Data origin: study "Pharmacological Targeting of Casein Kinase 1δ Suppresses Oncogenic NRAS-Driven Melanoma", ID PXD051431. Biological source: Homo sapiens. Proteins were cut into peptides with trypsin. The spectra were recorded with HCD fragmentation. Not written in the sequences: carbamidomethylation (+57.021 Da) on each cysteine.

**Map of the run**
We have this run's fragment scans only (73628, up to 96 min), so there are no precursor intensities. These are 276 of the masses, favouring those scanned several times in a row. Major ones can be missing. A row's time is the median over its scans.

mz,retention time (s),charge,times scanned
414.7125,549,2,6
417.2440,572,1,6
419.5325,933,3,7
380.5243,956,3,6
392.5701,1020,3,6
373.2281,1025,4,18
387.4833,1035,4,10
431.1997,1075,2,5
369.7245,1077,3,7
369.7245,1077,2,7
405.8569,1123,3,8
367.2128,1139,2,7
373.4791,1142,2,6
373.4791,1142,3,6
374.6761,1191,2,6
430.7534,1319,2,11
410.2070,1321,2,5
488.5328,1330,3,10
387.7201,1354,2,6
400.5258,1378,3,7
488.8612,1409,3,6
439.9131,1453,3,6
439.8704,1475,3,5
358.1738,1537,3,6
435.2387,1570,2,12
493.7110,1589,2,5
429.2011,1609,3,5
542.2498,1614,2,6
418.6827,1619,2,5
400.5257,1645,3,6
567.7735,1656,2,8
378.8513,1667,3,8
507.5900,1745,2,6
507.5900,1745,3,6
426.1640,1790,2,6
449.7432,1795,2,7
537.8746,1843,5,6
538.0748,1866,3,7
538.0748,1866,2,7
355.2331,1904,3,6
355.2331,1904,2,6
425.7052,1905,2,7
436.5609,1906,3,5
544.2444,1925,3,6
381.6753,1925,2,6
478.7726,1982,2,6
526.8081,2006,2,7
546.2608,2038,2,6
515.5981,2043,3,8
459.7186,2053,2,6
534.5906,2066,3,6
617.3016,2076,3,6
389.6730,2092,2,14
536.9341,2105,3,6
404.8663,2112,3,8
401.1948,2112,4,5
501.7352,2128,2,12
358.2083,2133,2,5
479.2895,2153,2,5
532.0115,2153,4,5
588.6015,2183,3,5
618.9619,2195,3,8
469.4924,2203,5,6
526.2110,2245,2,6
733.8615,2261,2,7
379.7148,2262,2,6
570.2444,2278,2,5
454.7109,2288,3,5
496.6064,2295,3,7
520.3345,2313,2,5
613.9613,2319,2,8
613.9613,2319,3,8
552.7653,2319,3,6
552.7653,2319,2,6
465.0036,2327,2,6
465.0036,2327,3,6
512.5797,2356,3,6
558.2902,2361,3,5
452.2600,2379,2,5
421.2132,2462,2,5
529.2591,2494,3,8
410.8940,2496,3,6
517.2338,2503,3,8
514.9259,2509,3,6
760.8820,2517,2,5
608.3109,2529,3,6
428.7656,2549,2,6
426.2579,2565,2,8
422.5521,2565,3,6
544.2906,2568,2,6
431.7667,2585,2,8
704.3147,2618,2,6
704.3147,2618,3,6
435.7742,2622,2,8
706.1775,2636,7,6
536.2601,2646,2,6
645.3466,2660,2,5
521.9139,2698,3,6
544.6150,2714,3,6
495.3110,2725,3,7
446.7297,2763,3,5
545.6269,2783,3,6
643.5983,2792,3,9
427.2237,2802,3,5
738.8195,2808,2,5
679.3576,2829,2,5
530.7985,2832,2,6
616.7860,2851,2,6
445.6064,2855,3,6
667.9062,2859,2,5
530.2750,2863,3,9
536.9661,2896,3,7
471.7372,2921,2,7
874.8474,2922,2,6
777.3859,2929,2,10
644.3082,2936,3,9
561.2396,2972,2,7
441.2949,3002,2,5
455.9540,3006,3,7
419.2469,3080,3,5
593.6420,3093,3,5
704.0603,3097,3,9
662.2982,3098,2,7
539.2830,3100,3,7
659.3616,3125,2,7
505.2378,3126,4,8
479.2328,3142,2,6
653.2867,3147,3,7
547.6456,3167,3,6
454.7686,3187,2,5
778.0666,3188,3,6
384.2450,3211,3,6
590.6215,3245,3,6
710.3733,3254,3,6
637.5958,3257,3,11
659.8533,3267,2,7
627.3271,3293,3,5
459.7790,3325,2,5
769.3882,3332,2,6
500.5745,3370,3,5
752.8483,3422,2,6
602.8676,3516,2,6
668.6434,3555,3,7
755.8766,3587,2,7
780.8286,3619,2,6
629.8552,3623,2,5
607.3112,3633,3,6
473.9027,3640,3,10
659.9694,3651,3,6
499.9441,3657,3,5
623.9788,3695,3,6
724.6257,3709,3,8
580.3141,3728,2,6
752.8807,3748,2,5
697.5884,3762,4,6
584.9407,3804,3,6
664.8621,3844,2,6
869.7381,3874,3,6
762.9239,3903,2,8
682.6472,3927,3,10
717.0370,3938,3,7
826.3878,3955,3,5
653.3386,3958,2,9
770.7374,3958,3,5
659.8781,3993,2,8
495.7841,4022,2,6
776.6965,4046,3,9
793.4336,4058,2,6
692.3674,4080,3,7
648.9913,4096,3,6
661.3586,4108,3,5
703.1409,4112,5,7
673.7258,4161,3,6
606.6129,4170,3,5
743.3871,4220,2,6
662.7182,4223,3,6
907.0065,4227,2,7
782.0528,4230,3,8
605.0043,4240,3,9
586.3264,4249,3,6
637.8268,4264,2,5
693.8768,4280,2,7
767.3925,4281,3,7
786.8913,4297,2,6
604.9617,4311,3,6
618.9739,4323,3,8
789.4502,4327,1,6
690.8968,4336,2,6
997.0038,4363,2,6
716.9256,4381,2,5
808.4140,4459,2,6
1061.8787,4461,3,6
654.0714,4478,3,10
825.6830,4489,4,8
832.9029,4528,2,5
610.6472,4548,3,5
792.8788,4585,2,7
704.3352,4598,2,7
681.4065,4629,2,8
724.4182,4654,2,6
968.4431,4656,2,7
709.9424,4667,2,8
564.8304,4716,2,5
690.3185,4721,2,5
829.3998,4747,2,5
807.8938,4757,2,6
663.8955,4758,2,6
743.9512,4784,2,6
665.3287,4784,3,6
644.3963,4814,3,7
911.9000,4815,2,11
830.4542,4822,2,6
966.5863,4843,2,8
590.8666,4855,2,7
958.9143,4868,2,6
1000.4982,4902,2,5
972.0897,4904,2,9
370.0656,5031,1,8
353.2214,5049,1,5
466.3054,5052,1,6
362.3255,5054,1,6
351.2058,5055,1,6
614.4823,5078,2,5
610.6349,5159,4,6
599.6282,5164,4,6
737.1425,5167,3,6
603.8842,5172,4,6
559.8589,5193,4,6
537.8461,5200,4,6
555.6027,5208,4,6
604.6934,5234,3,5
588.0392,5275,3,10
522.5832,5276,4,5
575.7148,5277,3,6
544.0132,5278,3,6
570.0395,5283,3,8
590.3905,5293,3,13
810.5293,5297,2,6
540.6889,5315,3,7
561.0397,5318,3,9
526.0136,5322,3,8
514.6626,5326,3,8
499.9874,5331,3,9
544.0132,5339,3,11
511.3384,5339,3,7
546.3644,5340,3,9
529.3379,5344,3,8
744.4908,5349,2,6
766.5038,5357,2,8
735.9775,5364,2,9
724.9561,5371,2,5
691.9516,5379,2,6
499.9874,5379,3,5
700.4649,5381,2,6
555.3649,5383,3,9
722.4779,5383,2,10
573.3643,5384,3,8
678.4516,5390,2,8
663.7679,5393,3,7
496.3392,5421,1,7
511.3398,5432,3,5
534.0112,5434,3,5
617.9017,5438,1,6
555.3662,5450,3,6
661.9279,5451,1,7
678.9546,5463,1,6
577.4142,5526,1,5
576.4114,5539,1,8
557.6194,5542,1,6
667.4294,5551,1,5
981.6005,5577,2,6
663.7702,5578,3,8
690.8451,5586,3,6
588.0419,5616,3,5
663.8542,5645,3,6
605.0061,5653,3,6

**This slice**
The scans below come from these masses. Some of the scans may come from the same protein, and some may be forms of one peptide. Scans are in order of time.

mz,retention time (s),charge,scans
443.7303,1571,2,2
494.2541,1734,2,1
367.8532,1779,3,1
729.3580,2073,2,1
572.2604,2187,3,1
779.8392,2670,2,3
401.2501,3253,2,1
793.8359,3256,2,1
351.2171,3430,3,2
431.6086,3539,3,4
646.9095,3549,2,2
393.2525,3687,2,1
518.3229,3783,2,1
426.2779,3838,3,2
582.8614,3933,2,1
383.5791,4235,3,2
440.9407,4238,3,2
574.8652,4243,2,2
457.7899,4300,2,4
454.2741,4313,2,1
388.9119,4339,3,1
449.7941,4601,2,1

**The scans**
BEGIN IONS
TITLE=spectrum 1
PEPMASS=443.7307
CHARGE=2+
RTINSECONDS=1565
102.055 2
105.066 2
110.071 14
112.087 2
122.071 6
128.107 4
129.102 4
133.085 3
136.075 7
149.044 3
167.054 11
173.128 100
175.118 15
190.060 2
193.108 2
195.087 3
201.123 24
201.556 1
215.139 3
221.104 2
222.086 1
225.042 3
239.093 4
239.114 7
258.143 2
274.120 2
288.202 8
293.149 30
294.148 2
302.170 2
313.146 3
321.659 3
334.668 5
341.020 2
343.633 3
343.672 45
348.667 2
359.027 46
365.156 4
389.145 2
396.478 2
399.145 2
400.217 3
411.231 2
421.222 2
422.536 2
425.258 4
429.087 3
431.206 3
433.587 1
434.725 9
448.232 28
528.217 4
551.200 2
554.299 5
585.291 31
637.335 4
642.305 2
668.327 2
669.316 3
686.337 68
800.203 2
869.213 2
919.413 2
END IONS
Assignment: SITHCLR (99%)
Source protein: Ubiquitin carboxyl-terminal hydrolase 46 (USP46, P62068) (or a close relative)
Assigned peaks: 110.071 (imm(H)), 112.087 (imm(R-NH3)), 173.128 (a2), 175.118 (y1), 201.123 (b2), 215.139 (internal-IT), 221.104 (internal-TH-H2O), 239.114 (internal-TH), 274.120 (internal-CL), 288.202 (y2), 293.149 (y4++), 302.170 (b3), 334.668 (y5-H2O++), 343.672 (y5++), 399.145 (internal-THC), 400.217 (y6++), 421.222 (b4-H2O), 431.206 (y3-NH3), 434.725 (precursor-H2O++), 448.232 (y3), 585.291 (y4), 668.327 (y5-H2O), 669.316 (y5-NH3), 686.337 (y5)

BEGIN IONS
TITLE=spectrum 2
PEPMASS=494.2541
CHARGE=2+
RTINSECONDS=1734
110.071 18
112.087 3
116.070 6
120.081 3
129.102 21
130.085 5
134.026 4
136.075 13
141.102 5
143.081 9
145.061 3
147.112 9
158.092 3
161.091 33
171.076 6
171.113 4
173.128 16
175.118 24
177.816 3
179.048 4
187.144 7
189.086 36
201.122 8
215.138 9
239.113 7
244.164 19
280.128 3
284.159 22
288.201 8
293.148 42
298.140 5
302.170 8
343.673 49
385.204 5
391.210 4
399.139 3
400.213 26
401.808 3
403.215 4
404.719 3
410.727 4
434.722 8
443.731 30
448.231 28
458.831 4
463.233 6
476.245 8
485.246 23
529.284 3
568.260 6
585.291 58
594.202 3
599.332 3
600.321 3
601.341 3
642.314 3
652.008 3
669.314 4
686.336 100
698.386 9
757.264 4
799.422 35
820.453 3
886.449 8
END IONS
Compared with scan 1, the neutral mass is about 101.05 Da heavier. Shared peaks include scan 1's y1, y2, y3, y4, y4++, y5, y5++ and y6++. Shifted by that mass: that scan's b2 to 302.170 (b3 here), b3 to 403.215 (b4 here).
Assignment: TSITHCLR (99%)
Source protein: Ubiquitin carboxyl-terminal hydrolase 46 (USP46, P62068) (or a close relative)
Assigned peaks: 110.071 (imm(H)), 112.087 (imm(R-NH3)), 158.092 (y1-NH3), 161.091 (a2), 171.076 (b2-H2O), 173.128 (internal-SI-CO), 175.118 (y1), 187.144 (internal-IT-CO), 189.086 (b2), 201.122 (internal-SI), 215.138 (internal-IT), 239.113 (internal-TH), 284.159 (b3-H2O), 288.201 (y2), 293.148 (y4++), 302.170 (b3), 343.673 (y5++), 385.204 (b4-H2O), 391.210 (y6-H2O++), 399.139 (internal-THC), 400.213 (y6++), 403.215 (b4), 434.722 (y7-H2O++), 443.731 (y7++), 448.231 (y3), 485.246 (precursor-H2O++), 568.260 (y4-NH3), 585.291 (y4), 669.314 (y5-NH3), 686.336 (y5), 799.422 (y6), 886.449 (y7)

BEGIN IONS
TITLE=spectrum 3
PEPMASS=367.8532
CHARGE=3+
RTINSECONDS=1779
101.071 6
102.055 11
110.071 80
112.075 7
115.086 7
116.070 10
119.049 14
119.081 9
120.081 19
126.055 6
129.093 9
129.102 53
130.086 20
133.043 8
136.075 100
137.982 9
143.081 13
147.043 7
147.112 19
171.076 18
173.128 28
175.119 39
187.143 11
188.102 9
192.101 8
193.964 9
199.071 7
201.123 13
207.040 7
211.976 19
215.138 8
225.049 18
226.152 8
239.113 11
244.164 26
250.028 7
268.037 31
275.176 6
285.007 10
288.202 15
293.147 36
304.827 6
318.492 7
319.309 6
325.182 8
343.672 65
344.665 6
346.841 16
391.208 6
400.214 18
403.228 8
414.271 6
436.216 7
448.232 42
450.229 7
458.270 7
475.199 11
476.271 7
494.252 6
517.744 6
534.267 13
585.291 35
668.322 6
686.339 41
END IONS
Against scan 2, the neutral mass is about 114.04 Da heavier. Recurring here: scan 2's y1, y2, y3, y4, y4++, y5, y5++ and y6++.
Assignment: NTSITHCLR (99%)
Source protein: Ubiquitin carboxyl-terminal hydrolase 46 (USP46, P62068) (or a close relative)
Assigned peaks: 110.071 (imm(H)), 133.043 (imm(C(cam))), 175.119 (y1), 188.102 (a2), 199.071 (b2-NH3), 288.202 (y2), 293.147 (y4++), 343.672 (y5++), 391.208 (y6-H2O++), 400.214 (y6++), 448.232 (y3), 494.252 (y8++), 585.291 (y4), 668.322 (y5-H2O), 686.339 (y5)

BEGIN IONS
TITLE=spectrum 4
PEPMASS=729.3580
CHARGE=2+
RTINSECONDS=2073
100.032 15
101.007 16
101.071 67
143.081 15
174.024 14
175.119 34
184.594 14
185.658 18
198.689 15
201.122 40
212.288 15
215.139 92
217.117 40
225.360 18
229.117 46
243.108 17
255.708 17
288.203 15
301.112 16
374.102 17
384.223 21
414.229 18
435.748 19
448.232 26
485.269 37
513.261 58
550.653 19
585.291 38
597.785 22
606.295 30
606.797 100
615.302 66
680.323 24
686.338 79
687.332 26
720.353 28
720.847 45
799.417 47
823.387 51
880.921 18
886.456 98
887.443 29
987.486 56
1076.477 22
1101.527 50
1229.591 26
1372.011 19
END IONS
Relative to scan 3, the neutral mass is about 356.16 Da heavier. Recurring here: scan 3's y1, y2, y3, y4 and y5.
Assignment: VEQNTSITHCLR (99%)
Source protein: Ubiquitin carboxyl-terminal hydrolase 46 (USP46, P62068) (or a close relative)
Assigned peaks: 101.071 (imm(Q)), 175.119 (y1), 201.122 (a2), 215.139 (internal-IT), 229.117 (b2), 243.108 (internal-QN), 288.203 (y2), 448.232 (y3), 585.291 (y4), 606.295 (y10-H2O++), 606.797 (y10-NH3++), 615.302 (y10++), 686.338 (y5), 720.353 (precursor-H2O++), 720.847 (precursor-NH3++), 799.417 (y6), 886.456 (y7), 987.486 (y8), 1101.527 (y9), 1229.591 (y10)

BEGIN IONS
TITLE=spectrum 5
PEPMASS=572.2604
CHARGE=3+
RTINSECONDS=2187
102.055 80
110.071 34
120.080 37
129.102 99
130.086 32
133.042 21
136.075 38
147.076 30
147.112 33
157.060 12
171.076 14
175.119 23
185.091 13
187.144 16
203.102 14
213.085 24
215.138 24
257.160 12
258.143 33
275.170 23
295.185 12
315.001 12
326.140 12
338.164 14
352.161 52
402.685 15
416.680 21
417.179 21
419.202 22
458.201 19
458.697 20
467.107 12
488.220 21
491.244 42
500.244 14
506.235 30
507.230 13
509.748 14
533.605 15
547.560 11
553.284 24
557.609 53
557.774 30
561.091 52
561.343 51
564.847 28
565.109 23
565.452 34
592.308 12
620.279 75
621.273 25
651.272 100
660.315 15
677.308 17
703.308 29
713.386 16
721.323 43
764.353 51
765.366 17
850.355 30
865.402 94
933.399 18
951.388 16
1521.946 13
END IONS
Assignment: RDFSNTETLCSEQK (99%)
Source protein: Ubiquitin carboxyl-terminal hydrolase 46 (USP46, P62068)
Assigned peaks: 102.055 (imm(E)), 120.080 (imm(F)), 129.102 (y1-H2O), 130.086 (y1-NH3), 133.042 (imm(C(cam))), 147.112 (y1), 187.144 (internal-TL-CO), 215.138 (internal-TL), 257.160 (y2-H2O), 258.143 (y2-NH3), 275.170 (y2), 326.140 (y5++), 352.161 (b6-H2O++), 416.680 (b7-H2O++), 417.179 (b7-H2O++ isotope), 419.202 (b3), 488.220 (b4-H2O), 491.244 (y4), 506.235 (b4), 620.279 (b5), 651.272 (y5), 703.308 (b6-H2O), 721.323 (b6), 764.353 (y6), 865.402 (y7), 933.399 (b8-H2O)

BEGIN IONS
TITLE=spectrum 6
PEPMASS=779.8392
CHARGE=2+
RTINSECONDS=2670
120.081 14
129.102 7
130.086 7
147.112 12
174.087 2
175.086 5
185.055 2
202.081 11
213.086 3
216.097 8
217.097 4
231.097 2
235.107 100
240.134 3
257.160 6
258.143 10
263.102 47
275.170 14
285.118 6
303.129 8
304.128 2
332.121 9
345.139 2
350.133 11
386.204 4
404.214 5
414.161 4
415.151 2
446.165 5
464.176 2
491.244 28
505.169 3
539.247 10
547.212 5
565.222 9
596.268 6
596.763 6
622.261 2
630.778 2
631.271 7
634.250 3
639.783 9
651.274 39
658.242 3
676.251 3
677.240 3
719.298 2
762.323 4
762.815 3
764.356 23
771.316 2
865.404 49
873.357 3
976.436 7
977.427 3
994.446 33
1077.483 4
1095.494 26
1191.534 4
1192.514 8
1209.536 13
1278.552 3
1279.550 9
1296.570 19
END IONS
Relative to scan 5, the neutral mass is about 156.10 Da lighter. Shared peaks include that scan's y1, y2, y4, y5, y6 and y7. Shifted by that mass: scan 5's b3 to 263.102 (b2 here), b4 to 350.133 (b3 here), b5 to 464.176 (b4 here), b6 to 565.222 (b5 here).
Assignment: DFSNTETLCSEQK (99%)
Source protein: Ubiquitin carboxyl-terminal hydrolase 46 (USP46, P62068)
Assigned peaks: 120.081 (imm(F)), 129.102 (y1-H2O), 130.086 (y1-NH3), 147.112 (y1), 174.087 (internal-SN-CO), 202.081 (internal-SN), 213.086 (internal-TE-H2O), 216.097 (internal-NT), 231.097 (internal-TE), 235.107 (a2), 257.160 (y2-H2O), 258.143 (y2-NH3), 263.102 (b2), 275.170 (y2), 285.118 (internal-SNT-H2O), 303.129 (internal-SNT), 332.121 (b3-H2O), 345.139 (internal-NTE), 350.133 (b3), 386.204 (y3-H2O), 404.214 (y3), 446.165 (b4-H2O), 464.176 (b4), 491.244 (y4), 505.169 (internal-CSEQ), 539.247 (y9-H2O++), 547.212 (b5-H2O), 565.222 (b5), 596.268 (y10-H2O++), 596.763 (y10-NH3++), 634.250 (y5-NH3), 639.783 (y11-H2O++), 651.274 (y5), 676.251 (b6-H2O), 677.240 (b6-NH3), 764.356 (y6), 771.316 (precursor-NH3++), 865.404 (y7), 976.436 (y8-H2O), 977.427 (y8-NH3), 994.446 (y8), 1077.483 (y9-H2O), 1095.494 (y9), 1191.534 (y10-H2O), 1192.514 (y10-NH3), 1209.536 (y10), 1278.552 (y11-H2O), 1279.550 (y11-NH3), 1296.570 (y11)

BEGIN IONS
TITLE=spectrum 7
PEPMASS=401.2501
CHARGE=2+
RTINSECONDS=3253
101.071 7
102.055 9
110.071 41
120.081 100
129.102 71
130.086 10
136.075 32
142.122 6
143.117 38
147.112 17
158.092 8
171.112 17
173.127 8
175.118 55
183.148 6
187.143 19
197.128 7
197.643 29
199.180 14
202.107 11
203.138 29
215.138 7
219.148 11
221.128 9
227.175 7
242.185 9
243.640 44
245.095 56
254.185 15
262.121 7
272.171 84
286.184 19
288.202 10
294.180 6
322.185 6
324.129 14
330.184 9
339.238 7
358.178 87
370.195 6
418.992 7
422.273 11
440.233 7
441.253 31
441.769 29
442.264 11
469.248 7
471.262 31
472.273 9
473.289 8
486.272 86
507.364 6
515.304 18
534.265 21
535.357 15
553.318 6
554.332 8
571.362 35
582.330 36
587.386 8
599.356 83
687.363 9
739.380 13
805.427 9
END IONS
Assignment: KLPM[+15.9949]ILA (95%)
Source protein: Ubiquitin carboxyl-terminal hydrolase 46 (USP46, P62068) (or a close relative)
Assigned peaks: 203.138 (y2), 242.185 (b2), 243.640 (b4++), 339.238 (b3), 358.178 (internal-LPM[+15.9949]), 422.273 (b4-CH4SO), 469.248 (b4-NH3), 471.262 (internal-LPM[+15.9949]I), 486.272 (b4), 535.357 (b5-CH4SO), 571.362 (a5), 582.330 (b5-NH3), 599.356 (b5)

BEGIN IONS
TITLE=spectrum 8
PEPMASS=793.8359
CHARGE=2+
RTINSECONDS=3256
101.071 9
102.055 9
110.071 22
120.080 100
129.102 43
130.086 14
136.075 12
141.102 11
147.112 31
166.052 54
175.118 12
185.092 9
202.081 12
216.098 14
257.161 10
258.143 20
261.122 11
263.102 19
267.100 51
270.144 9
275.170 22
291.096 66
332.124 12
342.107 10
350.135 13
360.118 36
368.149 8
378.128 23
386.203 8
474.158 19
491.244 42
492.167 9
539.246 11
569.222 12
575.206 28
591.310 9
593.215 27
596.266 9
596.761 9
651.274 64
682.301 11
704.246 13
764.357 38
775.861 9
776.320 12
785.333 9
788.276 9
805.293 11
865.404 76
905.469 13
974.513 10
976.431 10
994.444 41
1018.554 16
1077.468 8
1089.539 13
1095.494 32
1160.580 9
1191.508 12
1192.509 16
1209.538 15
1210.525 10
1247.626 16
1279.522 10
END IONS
Against scan 6, this peptide measures about 27.99 Da heavier. Shared peaks include that scan's y2, y4, y5, y6, y7, y8, y9 and y10. Shifted by that mass: that scan's b2 to 291.096, b3 to 378.128, b4 to 492.167, b5 to 593.215.
Assignment: [+27.9949]-DFSNTETLCSEQK (90%)
Source protein: Ubiquitin carboxyl-terminal hydrolase 46 (USP46, P62068)
Assigned peaks: 101.071 (imm(Q)), 102.055 (imm(E)), 120.080 (imm(F)), 129.102 (y1-H2O), 130.086 (y1-NH3), 147.112 (y1), 202.081 (internal-SN), 216.098 (internal-NT), 257.161 (y2-H2O), 258.143 (y2-NH3), 263.102 (a2), 275.170 (y2), 291.096 (b2), 350.135 (a3), 360.118 (b3-H2O), 378.128 (b3), 386.203 (y3-H2O), 474.158 (b4-H2O), 491.244 (y4), 492.167 (b4), 539.246 (y9-H2O++), 575.206 (b5-H2O), 593.215 (b5), 596.266 (y10-H2O++), 596.761 (y10-NH3++), 651.274 (y5), 704.246 (b6-H2O), 764.357 (y6), 805.293 (b7-H2O), 865.404 (y7), 976.431 (y8-H2O), 994.444 (y8), 1095.494 (y9), 1192.509 (y10-NH3), 1209.538 (y10)

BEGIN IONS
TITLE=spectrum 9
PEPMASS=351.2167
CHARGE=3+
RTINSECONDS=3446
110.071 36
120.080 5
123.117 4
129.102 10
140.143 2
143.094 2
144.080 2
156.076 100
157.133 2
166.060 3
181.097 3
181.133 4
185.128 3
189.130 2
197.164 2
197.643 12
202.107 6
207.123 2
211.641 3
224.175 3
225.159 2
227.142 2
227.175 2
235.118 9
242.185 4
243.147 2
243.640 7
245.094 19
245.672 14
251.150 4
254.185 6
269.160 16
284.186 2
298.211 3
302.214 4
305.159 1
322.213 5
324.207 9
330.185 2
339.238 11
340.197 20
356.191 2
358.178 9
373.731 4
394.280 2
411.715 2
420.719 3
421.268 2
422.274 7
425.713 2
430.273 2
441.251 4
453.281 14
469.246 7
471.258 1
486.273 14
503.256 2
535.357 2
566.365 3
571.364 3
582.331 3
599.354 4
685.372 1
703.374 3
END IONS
Compared with scan 7, the neutral mass is about 250.14 Da heavier. Shared peaks include that scan's b2, b3, b4, b4++ and b5. Moved by the same mass: scan 7's y2 to 453.281 (y4 here).
Assignment: KLPM[+15.9949]ILALH (99%)
Source protein: Ubiquitin carboxyl-terminal hydrolase 46 (USP46, P62068) (or a close relative)
Assigned peaks: 110.071 (imm(H)), 156.076 (y1), 157.133 (internal-LA-CO), 185.128 (internal-LA), 224.175 (b2-H2O), 225.159 (b2-NH3), 227.142 (y4++), 227.175 (internal-IL), 242.185 (b2), 243.640 (b4++), 245.094 (internal-PM[+15.9949]), 251.150 (y2-H2O), 269.160 (y2), 298.211 (internal-ILA), 322.213 (b3-NH3), 339.238 (b3), 340.197 (y3), 358.178 (internal-LPM[+15.9949]), 422.274 (b4-CH4SO), 453.281 (y4), 469.246 (b4-NH3), 471.258 (internal-LPM[+15.9949]I), 486.273 (b4), 535.357 (b5-CH4SO), 566.365 (y5), 571.364 (a5), 582.331 (b5-NH3), 599.354 (b5)

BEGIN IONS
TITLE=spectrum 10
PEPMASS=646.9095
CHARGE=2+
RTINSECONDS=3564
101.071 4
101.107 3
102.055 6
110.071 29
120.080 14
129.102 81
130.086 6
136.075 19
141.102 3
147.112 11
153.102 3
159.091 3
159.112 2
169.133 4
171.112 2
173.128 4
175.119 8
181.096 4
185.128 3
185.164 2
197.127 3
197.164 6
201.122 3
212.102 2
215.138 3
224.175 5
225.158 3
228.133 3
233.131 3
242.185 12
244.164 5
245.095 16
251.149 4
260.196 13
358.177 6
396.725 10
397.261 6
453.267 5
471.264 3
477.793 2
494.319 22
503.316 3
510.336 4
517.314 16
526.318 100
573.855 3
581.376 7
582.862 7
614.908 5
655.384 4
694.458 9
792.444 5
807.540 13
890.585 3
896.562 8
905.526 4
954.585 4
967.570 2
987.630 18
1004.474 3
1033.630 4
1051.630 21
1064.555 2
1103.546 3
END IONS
Compared with scan 9, this peptide measures about 241.18 Da heavier. The peaks in common include scan 9's b2. Moved by the same mass: that scan's y2 to 510.336 (y4 here), y3 to 581.376 (y5 here), y4 to 694.458 (y6 here), y5 to 807.540 (y7 here).
Assignment: KLPM[+15.9949]ILALHLK (99%)
Source protein: Ubiquitin carboxyl-terminal hydrolase 46 (USP46, P62068) (or a close relative)
Assigned peaks: 101.107 (a1), 110.071 (imm(H)), 129.102 (y1-H2O), 130.086 (y1-NH3), 147.112 (y1), 185.128 (internal-LA), 224.175 (b2-H2O), 225.158 (b2-NH3), 242.185 (b2), 245.095 (internal-PM[+15.9949]), 251.149 (internal-LH), 260.196 (y2), 358.177 (internal-LPM[+15.9949]), 471.264 (internal-LPM[+15.9949]I), 477.793 (y8++), 494.319 (y9-CH4SO++), 510.336 (y4), 517.314 (b9++), 526.318 (y9++), 573.855 (b10++), 581.376 (y5), 582.862 (y10++), 614.908 (precursor-CH4SO++), 655.384 (internal-PM[+15.9949]ILAL), 694.458 (y6), 807.540 (y7), 890.585 (y8-CH4SO), 896.562 (b8), 954.585 (y8), 987.630 (y9-CH4SO), 1051.630 (y9)

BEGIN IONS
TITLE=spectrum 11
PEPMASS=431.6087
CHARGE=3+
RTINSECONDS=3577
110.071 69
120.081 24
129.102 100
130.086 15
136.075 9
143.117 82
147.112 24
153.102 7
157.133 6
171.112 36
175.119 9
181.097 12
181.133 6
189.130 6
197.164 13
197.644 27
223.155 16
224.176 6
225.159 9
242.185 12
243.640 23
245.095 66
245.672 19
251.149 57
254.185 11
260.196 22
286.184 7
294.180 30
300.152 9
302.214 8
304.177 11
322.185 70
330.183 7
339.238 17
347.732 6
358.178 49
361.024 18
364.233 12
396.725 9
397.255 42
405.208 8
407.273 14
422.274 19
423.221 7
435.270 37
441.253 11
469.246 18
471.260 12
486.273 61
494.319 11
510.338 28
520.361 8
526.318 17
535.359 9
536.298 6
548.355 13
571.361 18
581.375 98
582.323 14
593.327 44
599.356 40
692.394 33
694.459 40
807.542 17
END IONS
Same neutral mass as scan 10, in a different charge state and at about the same time. The peaks in common include scan 10's b2, y1, y2, y4, y5, y6, y7 and y9++.
Assignment: KLPM[+15.9949]ILALHLK (99%)
Source protein: Ubiquitin carboxyl-terminal hydrolase 46 (USP46, P62068) (or a close relative)
Assigned peaks: 110.071 (imm(H)), 129.102 (y1-H2O), 130.086 (y1-NH3), 147.112 (y1), 224.176 (b2-H2O), 225.159 (b2-NH3), 242.185 (b2), 243.640 (b4++), 260.196 (y2), 322.185 (internal-ALH), 339.238 (b3), 347.732 (y6++), 358.178 (internal-LPM[+15.9949]), 364.233 (internal-LHL), 397.255 (y3), 422.274 (b4-CH4SO), 435.270 (internal-LALH), 469.246 (b4-NH3), 471.260 (internal-LPM[+15.9949]I), 486.273 (b4), 494.319 (y9-CH4SO++), 510.338 (y4), 526.318 (y9++), 535.359 (b5-CH4SO), 571.361 (a5), 581.375 (y5), 599.356 (b5), 694.459 (y6), 807.542 (y7)

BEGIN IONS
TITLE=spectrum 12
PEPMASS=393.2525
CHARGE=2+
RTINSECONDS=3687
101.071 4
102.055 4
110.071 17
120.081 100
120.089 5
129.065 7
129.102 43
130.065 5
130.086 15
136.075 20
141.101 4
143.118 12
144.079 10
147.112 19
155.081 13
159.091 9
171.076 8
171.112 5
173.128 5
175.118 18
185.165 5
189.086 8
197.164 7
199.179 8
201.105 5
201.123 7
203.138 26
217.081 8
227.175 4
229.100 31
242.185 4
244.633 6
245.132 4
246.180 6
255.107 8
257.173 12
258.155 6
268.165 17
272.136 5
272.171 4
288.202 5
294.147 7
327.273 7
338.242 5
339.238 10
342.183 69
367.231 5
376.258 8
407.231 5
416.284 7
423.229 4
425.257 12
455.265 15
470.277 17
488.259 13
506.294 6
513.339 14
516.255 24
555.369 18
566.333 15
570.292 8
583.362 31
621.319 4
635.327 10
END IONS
Assignment: KLPMILA (45%)
Source protein: Ubiquitin carboxyl-terminal hydrolase 46 (USP46, P62068) (or a close relative), if the peptide is right
Assigned peaks: 203.138 (y2), 242.185 (b2), 339.238 (b3), 470.277 (b4), 555.369 (a5), 566.333 (b5-NH3), 583.362 (b5)

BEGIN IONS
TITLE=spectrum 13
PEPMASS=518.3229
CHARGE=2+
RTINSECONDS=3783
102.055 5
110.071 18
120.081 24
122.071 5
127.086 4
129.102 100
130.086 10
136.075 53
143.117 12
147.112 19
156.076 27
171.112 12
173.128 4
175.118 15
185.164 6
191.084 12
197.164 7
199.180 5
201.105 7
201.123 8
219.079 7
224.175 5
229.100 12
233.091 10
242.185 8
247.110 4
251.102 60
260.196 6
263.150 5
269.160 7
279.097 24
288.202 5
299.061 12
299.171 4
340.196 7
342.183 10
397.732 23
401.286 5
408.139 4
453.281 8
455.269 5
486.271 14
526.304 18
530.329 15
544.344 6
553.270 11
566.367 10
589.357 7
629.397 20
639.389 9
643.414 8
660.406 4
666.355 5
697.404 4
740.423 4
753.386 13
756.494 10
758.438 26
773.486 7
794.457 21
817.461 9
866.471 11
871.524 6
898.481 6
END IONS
Against scan 9, the neutral mass is about 16.00 Da lighter. Recurring here: scan 9's b2, y1, y2, y3, y4 and y5.
Assignment: KLPMILALH (99%)
Source protein: Ubiquitin carboxyl-terminal hydrolase 46 (USP46, P62068) (or a close relative)
Assigned peaks: 110.071 (imm(H)), 156.076 (y1), 224.175 (b2-H2O), 242.185 (b2), 269.160 (y2), 340.196 (y3), 397.732 (y7++), 453.281 (y4), 566.367 (y5), 697.404 (y6), 794.457 (y7)

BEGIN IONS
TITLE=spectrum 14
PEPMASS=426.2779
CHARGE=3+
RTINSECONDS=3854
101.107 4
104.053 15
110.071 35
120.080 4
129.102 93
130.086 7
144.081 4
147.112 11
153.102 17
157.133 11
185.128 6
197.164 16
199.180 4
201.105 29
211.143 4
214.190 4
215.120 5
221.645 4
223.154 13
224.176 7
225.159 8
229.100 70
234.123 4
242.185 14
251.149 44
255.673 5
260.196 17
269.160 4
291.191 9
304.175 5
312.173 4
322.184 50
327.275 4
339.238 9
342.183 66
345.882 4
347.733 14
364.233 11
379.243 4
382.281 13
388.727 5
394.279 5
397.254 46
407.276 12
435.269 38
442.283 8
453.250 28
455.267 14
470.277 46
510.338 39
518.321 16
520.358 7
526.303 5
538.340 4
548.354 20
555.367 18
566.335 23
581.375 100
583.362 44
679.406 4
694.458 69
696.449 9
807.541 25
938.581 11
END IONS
Relative to scan 11, the neutral mass is about 15.99 Da lighter. Shared peaks include scan 11's y1, y2, y3, y4, y5, y6, y6++ and y7. Shifted by that mass, divided by the ion's charge: scan 11's b4 to 470.277, b5 to 583.362, y9++ to 518.321.
Assignment: KLPMILALHLK (99%)
Source protein: Ubiquitin carboxyl-terminal hydrolase 46 (USP46, P62068) (or a close relative)
Assigned peaks: 101.107 (a1), 104.053 (imm(M)), 110.071 (imm(H)), 129.102 (y1-H2O), 130.086 (y1-NH3), 147.112 (y1), 157.133 (internal-LA-CO), 185.128 (internal-LA), 201.105 (internal-PM-CO), 211.143 (internal-LP), 214.190 (a2), 223.154 (internal-LH-CO), 224.176 (b2-H2O), 225.159 (b2-NH3), 229.100 (internal-PM), 242.185 (b2), 251.149 (internal-LH), 255.673 (y4++), 260.196 (y2), 291.191 (y5++), 322.184 (internal-ALH), 339.238 (b3), 342.183 (internal-LPM), 345.882 (y9+++), 347.733 (y6++), 364.233 (internal-LHL), 379.243 (y3-H2O), 397.254 (y3), 435.269 (internal-LALH), 442.283 (a4), 453.250 (b4-NH3), 455.267 (internal-LPMI), 470.277 (b4), 510.338 (y4), 518.321 (y9++), 526.303 (internal-PMILA), 555.367 (a5), 566.335 (b5-NH3), 581.375 (y5), 583.362 (b5), 694.458 (y6), 696.449 (b6), 807.541 (y7), 938.581 (y8)

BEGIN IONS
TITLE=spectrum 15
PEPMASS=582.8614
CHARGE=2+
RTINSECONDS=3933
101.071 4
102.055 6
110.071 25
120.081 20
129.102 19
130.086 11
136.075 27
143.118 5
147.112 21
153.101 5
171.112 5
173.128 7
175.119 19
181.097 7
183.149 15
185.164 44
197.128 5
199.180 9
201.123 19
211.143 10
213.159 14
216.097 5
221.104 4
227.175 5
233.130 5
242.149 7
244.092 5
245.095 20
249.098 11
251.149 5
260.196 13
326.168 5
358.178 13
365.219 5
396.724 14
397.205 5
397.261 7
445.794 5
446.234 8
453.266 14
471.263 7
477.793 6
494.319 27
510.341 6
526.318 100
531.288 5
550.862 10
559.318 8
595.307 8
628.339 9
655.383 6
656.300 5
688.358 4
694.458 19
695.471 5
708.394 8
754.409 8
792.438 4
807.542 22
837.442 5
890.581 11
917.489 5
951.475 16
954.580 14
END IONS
Compared with scan 11, the neutral mass is about 128.10 Da lighter. Recurring here: scan 11's y1, y2, y4, y6, y7 and y9++. Moved by the same mass: that scan's b3 to 211.143 (b2 here), b4 to 358.178 (b3 here), b5 to 471.263 (b4 here).
Assignment: LPM[+15.9949]ILALHLK (99%)
Source protein: Ubiquitin carboxyl-terminal hydrolase 46 (USP46, P62068) (or a close relative)
Assigned peaks: 110.071 (imm(H)), 129.102 (y1-H2O), 130.086 (y1-NH3), 147.112 (y1), 183.149 (a2), 211.143 (b2), 260.196 (y2), 358.178 (b3), 445.794 (y8-CH4SO++), 453.266 (b8++), 471.263 (b4), 477.793 (y8++), 494.319 (y9-CH4SO++), 510.341 (y4), 526.318 (y9++), 550.862 (precursor-CH4SO++), 655.383 (b6), 694.458 (y6), 807.542 (y7), 890.581 (y8-CH4SO), 954.580 (y8)

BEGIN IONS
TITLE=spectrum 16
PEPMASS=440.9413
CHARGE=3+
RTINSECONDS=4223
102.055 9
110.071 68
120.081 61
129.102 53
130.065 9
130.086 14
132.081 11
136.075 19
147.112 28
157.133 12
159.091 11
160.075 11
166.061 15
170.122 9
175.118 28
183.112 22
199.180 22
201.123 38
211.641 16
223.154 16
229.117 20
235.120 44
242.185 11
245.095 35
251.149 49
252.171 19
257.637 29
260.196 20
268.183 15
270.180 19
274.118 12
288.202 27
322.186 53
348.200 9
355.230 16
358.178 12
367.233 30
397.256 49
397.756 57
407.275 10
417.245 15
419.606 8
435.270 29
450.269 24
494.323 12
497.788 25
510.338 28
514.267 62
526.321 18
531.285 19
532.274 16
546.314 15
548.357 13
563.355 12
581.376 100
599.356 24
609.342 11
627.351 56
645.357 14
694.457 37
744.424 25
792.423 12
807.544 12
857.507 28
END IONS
Relative to scan 10, the neutral mass is about 28.00 Da heavier. The peaks in common include that scan's y1, y2, y4, y5, y6, y7 and y9++. Shifted by that mass: scan 10's b2 to 270.180.
Assignment: [+27.9949]-KLPM[+15.9949]ILALHLK (85%)
Source protein: Ubiquitin carboxyl-terminal hydrolase 46 (USP46, P62068) (or a close relative)
Assigned peaks: 110.071 (imm(H)), 129.102 (a1), 130.086 (y1-NH3), 147.112 (y1), 223.154 (internal-LH-CO), 242.185 (a2), 245.095 (internal-PM[+15.9949]), 251.149 (internal-LH), 252.171 (b2-H2O), 257.637 (b4++), 260.196 (y2), 270.180 (b2), 322.186 (internal-ALH), 358.178 (internal-LPM[+15.9949]), 367.233 (b3), 397.256 (y3), 419.606 (precursor-CH4SO+++), 435.270 (internal-LALH), 450.269 (b4-CH4SO), 494.323 (y9-CH4SO++), 510.338 (y4), 514.267 (b4), 526.321 (y9++), 563.355 (b5-CH4SO), 581.376 (y5), 599.356 (a5), 609.342 (b5-H2O), 627.351 (b5), 694.457 (y6), 807.544 (y7)

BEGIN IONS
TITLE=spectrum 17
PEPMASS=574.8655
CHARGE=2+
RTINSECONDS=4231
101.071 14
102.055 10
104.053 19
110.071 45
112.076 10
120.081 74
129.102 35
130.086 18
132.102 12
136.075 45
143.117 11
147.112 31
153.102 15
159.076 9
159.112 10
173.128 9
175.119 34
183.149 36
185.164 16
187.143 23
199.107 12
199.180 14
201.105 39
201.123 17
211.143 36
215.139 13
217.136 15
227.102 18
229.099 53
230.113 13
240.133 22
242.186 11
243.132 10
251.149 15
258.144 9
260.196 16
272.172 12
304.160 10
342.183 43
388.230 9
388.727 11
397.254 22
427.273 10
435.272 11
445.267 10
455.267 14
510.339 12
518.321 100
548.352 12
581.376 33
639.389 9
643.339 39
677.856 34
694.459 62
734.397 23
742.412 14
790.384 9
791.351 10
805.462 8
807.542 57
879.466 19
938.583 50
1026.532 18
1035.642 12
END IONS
Against scan 15, this peptide measures about 15.99 Da lighter. Shared peaks include that scan's b2, y1, y2, y4, y6 and y7. Moved by the same mass, divided by the ion's charge: that scan's b3 to 342.183, b4 to 455.267, b6 to 639.389, b8++ to 445.267, y8 to 938.583.
Assignment: LPMILALHLK (99%)
Source protein: Ubiquitin carboxyl-terminal hydrolase 46 (USP46, P62068) (or a close relative)
Assigned peaks: 104.053 (imm(M)), 110.071 (imm(H)), 129.102 (y1-H2O), 130.086 (y1-NH3), 147.112 (y1), 183.149 (a2), 201.105 (internal-PM-CO), 211.143 (b2), 229.099 (internal-PM), 242.186 (y2-H2O), 251.149 (internal-LH), 260.196 (y2), 342.183 (b3), 397.254 (y3), 427.273 (a4), 435.272 (internal-LALH), 445.267 (b8++), 455.267 (b4), 510.339 (y4), 518.321 (y9++), 581.376 (y5), 639.389 (b6), 694.459 (y6), 807.542 (y7), 938.583 (y8), 1035.642 (y9)
Likely interfering peptide: ASVITQVFHVPLEER/3 at m/z 575.65, with 159.076 (b2), 175.119 (y1), 258.144 (b3), 304.160 (y2), 643.339 (y5), 742.412 (y6), 879.466 (y7), 1026.532 (y8)

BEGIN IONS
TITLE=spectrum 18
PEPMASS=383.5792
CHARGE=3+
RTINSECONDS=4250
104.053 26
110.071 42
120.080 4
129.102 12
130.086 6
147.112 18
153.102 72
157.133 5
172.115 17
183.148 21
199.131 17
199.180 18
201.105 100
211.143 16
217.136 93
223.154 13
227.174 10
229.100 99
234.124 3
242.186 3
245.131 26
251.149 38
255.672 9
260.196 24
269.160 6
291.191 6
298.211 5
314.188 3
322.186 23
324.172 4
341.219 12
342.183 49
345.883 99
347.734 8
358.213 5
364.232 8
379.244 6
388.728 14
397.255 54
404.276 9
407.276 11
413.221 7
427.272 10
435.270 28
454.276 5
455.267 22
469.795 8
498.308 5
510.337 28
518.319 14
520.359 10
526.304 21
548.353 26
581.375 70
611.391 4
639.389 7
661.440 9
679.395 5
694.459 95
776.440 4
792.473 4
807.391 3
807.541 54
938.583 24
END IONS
The same neutral mass as scan 17, at another charge and at about the same time. Recurring here: scan 17's y2, y3, y4, y5, y6, y7, y8 and y9++.
Assignment: LPMILALHLK (99%)
Source protein: Ubiquitin carboxyl-terminal hydrolase 46 (USP46, P62068) (or a close relative)
Assigned peaks: 104.053 (imm(M)), 110.071 (imm(H)), 129.102 (y1-H2O), 130.086 (y1-NH3), 147.112 (y1), 183.148 (a2), 199.131 (y3++), 199.180 (internal-IL-CO), 201.105 (internal-PM-CO), 211.143 (b2), 217.136 (internal-MI-CO), 223.154 (internal-LH-CO), 227.174 (internal-IL), 229.100 (internal-PM), 242.186 (y2-H2O), 245.131 (internal-MI), 251.149 (internal-LH), 255.672 (y4++), 260.196 (y2), 291.191 (y5++), 298.211 (internal-ILA), 314.188 (a3), 322.186 (internal-ALH), 324.172 (b3-H2O), 342.183 (b3), 345.883 (y9+++), 347.734 (y6++), 358.213 (internal-MIL), 364.232 (internal-LHL), 379.244 (y3-H2O), 397.255 (y3), 404.276 (y7++), 427.272 (a4), 435.270 (internal-LALH), 455.267 (b4), 469.795 (y8++), 510.337 (y4), 518.319 (y9++), 526.304 (internal-PMILA), 581.375 (y5), 611.391 (a6), 639.389 (b6), 694.459 (y6), 807.541 (y7), 938.583 (y8)

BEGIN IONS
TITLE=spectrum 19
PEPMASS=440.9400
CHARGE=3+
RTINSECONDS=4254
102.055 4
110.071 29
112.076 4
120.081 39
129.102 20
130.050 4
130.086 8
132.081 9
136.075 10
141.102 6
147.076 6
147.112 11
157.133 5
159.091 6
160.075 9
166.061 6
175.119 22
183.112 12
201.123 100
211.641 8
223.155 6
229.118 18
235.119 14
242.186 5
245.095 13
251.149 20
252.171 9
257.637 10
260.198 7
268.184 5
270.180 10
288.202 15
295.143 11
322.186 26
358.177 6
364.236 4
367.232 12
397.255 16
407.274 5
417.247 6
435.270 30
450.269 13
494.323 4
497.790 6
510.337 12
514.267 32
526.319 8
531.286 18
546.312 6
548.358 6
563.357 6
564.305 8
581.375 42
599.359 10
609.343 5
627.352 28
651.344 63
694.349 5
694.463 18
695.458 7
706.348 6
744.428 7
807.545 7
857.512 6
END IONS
Same precursor as scan 16. Recurring here: scan 16's y1, y2, y3, y4, y5, y6, y7 and y9++.
Assignment: [+27.9949]-KLPM[+15.9949]ILALHLK (75%)
Source protein: Ubiquitin carboxyl-terminal hydrolase 46 (USP46, P62068) (or a close relative), if the peptide is right
Assigned peaks: 110.071 (imm(H)), 129.102 (a1), 130.086 (y1-NH3), 147.112 (y1), 242.186 (a2), 252.171 (b2-H2O), 257.637 (b4++), 260.198 (y2), 270.180 (b2), 322.186 (internal-ALH), 358.177 (internal-LPM[+15.9949]), 364.236 (internal-LHL), 367.232 (b3), 397.255 (y3), 435.270 (internal-LALH), 450.269 (b4-CH4SO), 494.323 (y9-CH4SO++), 510.337 (y4), 514.267 (b4), 526.319 (y9++), 563.357 (b5-CH4SO), 581.375 (y5), 599.359 (a5), 609.343 (b5-H2O), 627.352 (b5), 694.463 (y6), 807.545 (y7)

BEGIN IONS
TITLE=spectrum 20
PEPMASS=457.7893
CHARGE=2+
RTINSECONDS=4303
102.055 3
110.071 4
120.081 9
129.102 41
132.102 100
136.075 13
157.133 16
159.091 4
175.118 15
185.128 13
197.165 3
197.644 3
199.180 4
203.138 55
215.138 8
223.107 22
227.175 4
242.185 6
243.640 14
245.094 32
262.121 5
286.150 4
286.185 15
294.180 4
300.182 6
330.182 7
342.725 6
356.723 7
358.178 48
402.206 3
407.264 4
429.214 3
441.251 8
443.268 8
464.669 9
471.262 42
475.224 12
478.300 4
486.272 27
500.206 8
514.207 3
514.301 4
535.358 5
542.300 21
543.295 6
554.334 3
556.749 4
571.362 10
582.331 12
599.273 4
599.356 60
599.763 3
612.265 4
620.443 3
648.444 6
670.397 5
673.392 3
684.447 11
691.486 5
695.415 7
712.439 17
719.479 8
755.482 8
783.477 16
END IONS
Relative to scan 7, this peptide measures about 113.08 Da heavier. Recurring here: that scan's b2, b4, b4++ and b5.
Assignment: KLPM[+15.9949]ILAL (98%)
Source protein: Ubiquitin carboxyl-terminal hydrolase 46 (USP46, P62068) (or a close relative)
Assigned peaks: 132.102 (y1), 185.128 (y2-H2O), 203.138 (y2), 242.185 (b2), 243.640 (b4++), 300.182 (b5++), 356.723 (b6++), 358.178 (internal-LPM[+15.9949]), 471.262 (internal-LPM[+15.9949]I), 486.272 (b4), 535.358 (b5-CH4SO), 542.300 (internal-PM[+15.9949]ILA), 571.362 (a5), 582.331 (b5-NH3), 599.356 (b5), 648.444 (b6-CH4SO), 673.392 (y6), 684.447 (a6), 695.415 (b6-NH3), 712.439 (b6), 719.479 (b7-CH4SO), 755.482 (a7), 783.477 (b7)

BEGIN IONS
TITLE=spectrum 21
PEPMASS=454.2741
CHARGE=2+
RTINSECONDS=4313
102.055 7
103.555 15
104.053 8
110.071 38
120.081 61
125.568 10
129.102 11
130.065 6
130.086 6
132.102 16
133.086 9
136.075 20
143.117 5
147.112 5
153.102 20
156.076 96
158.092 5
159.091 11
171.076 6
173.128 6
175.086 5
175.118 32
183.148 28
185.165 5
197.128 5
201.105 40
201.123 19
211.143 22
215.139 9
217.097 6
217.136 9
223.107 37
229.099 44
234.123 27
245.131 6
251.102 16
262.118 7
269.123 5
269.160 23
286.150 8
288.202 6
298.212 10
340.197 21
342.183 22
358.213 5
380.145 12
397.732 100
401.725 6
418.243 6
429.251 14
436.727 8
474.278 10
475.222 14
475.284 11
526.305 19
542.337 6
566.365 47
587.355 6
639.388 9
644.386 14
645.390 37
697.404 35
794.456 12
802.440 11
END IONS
Compared with scan 13, the neutral mass is about 128.10 Da lighter. Recurring here: scan 13's y1, y2, y3, y5, y6, y7 and y7++.
Assignment: LPMILALH (99%)
Source protein: Ubiquitin carboxyl-terminal hydrolase 46 (USP46, P62068) (or a close relative)
Assigned peaks: 104.053 (imm(M)), 110.071 (imm(H)), 156.076 (y1), 183.148 (a2), 201.105 (internal-PM-CO), 211.143 (b2), 217.136 (internal-MI-CO), 229.099 (internal-PM), 245.131 (internal-MI), 269.160 (y2), 298.212 (internal-ILA), 340.197 (y3), 342.183 (b3), 358.213 (internal-MIL), 397.732 (y7++), 429.251 (internal-MILA), 526.305 (internal-PMILA), 566.365 (y5), 639.388 (b6), 697.404 (y6), 794.456 (y7)

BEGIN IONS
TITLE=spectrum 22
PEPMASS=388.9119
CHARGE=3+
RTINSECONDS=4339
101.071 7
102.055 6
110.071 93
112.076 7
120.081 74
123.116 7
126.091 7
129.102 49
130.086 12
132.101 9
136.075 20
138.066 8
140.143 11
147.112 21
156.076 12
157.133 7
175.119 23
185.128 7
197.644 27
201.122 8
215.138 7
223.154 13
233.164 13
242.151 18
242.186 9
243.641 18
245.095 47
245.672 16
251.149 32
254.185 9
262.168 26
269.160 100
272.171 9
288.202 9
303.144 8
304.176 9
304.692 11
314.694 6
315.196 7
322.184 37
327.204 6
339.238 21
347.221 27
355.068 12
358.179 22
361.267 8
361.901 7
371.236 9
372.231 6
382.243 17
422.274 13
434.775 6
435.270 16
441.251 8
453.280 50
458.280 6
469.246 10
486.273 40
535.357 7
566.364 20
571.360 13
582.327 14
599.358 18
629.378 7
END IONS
Against scan 9, this peptide measures about 113.09 Da heavier. Recurring here: scan 9's b2, b3, b4, b4++ and b5. Moved by the same mass: scan 9's y1 to 269.160 (y2 here), y2 to 382.243 (y3 here), y3 to 453.280 (y4 here), y4 to 566.364 (y5 here).
Assignment: KLPM[+15.9949]ILALHL (99%)
Source protein: Ubiquitin carboxyl-terminal hydrolase 46 (USP46, P62068) (or a close relative)
Assigned peaks: 110.071 (imm(H)), 132.101 (y1), 242.186 (b2), 243.641 (b4++), 251.149 (y2-H2O), 269.160 (y2), 322.184 (internal-ALH), 339.238 (b3), 358.179 (internal-LPM[+15.9949]), 382.243 (y3), 422.274 (b4-CH4SO), 435.270 (y4-H2O), 453.280 (y4), 458.280 (a4), 469.246 (b4-NH3), 486.273 (b4), 535.357 (b5-CH4SO), 566.364 (y5), 571.360 (a5), 582.327 (b5-NH3), 599.358 (b5)

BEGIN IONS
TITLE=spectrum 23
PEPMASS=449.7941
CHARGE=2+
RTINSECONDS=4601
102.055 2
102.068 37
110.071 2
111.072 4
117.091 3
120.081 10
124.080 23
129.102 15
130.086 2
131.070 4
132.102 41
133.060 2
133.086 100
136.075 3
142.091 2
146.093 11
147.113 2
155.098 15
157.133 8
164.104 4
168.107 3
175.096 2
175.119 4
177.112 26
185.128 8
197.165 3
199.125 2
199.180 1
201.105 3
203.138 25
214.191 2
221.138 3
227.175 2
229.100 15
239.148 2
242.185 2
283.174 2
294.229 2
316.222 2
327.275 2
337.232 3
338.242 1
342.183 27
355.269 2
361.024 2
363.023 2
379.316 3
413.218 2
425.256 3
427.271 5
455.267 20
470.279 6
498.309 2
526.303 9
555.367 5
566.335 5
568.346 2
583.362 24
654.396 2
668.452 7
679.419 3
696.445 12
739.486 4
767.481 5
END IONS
Relative to scan 20, the neutral mass is about 15.99 Da lighter. Shared peaks include that scan's b2, y1 and y2. Moved by the same mass: scan 20's b4 to 470.279, b5 to 583.362, b6 to 696.445, b7 to 767.481.
Assignment: KLPMILAL (98%)
Source protein: Ubiquitin carboxyl-terminal hydrolase 46 (USP46, P62068) (or a close relative)
Assigned peaks: 132.102 (y1), 185.128 (y2-H2O), 203.138 (y2), 214.191 (a2), 242.185 (b2), 316.222 (y3), 342.183 (internal-LPM), 455.267 (internal-LPMI), 470.279 (b4), 526.303 (internal-PMILA), 555.367 (a5), 566.335 (b5-NH3), 583.362 (b5), 668.452 (a6), 679.419 (b6-NH3), 696.445 (b6), 739.486 (a7), 767.481 (b7)

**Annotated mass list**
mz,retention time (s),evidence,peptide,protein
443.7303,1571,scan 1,SITHCLR,USP46 (or a close relative)
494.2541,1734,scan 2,TSITHCLR,USP46 (or a close relative)
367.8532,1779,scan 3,NTSITHCLR,USP46 (or a close relative)
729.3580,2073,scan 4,VEQNTSITHCLR,USP46 (or a close relative)
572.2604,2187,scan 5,RDFSNTETLCSEQK,USP46
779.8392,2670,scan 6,DFSNTETLCSEQK,USP46
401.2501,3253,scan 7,KLPM[+15.9949]ILA,USP46 (or a close relative)
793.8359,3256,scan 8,[+27.9949]-DFSNTETLCSEQK,USP46
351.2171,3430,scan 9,KLPM[+15.9949]ILALH,USP46 (or a close relative)
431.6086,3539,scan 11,KLPM[+15.9949]ILALHLK,USP46 (or a close relative)
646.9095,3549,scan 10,KLPM[+15.9949]ILALHLK,USP46 (or a close relative)
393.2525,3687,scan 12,KLPMILA (only a guess),"USP46 (or a close relative), if the peptide is right"
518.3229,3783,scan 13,KLPMILALH,USP46 (or a close relative)
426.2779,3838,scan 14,KLPMILALHLK,USP46 (or a close relative)
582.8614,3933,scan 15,LPM[+15.9949]ILALHLK,USP46 (or a close relative)
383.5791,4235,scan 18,LPMILALHLK,USP46 (or a close relative)
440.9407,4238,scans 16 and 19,[+27.9949]-KLPM[+15.9949]ILALHLK,USP46 (or a close relative)
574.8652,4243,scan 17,LPMILALHLK,USP46 (or a close relative)
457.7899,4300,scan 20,KLPM[+15.9949]ILAL,USP46 (or a close relative)
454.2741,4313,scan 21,LPMILALH,USP46 (or a close relative)
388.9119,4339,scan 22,KLPM[+15.9949]ILALHL,USP46 (or a close relative)
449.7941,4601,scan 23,KLPMILAL,USP46 (or a close relative)

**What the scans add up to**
- Scans 1, 2, 3, 4, 5, 6, 7, 8, 9, 10, 11, 13, 14, 15, 16, 17, 18, 20, 21, 22 and 23: 13 peptides of Ubiquitin carboxyl-terminal hydrolase 46 (USP46, P62068). These scans cover residues 202-226 and 246-256 of its 366 residues. 11 of the peptides could also come from a close relative. Scans 12 and 19 may belong here too.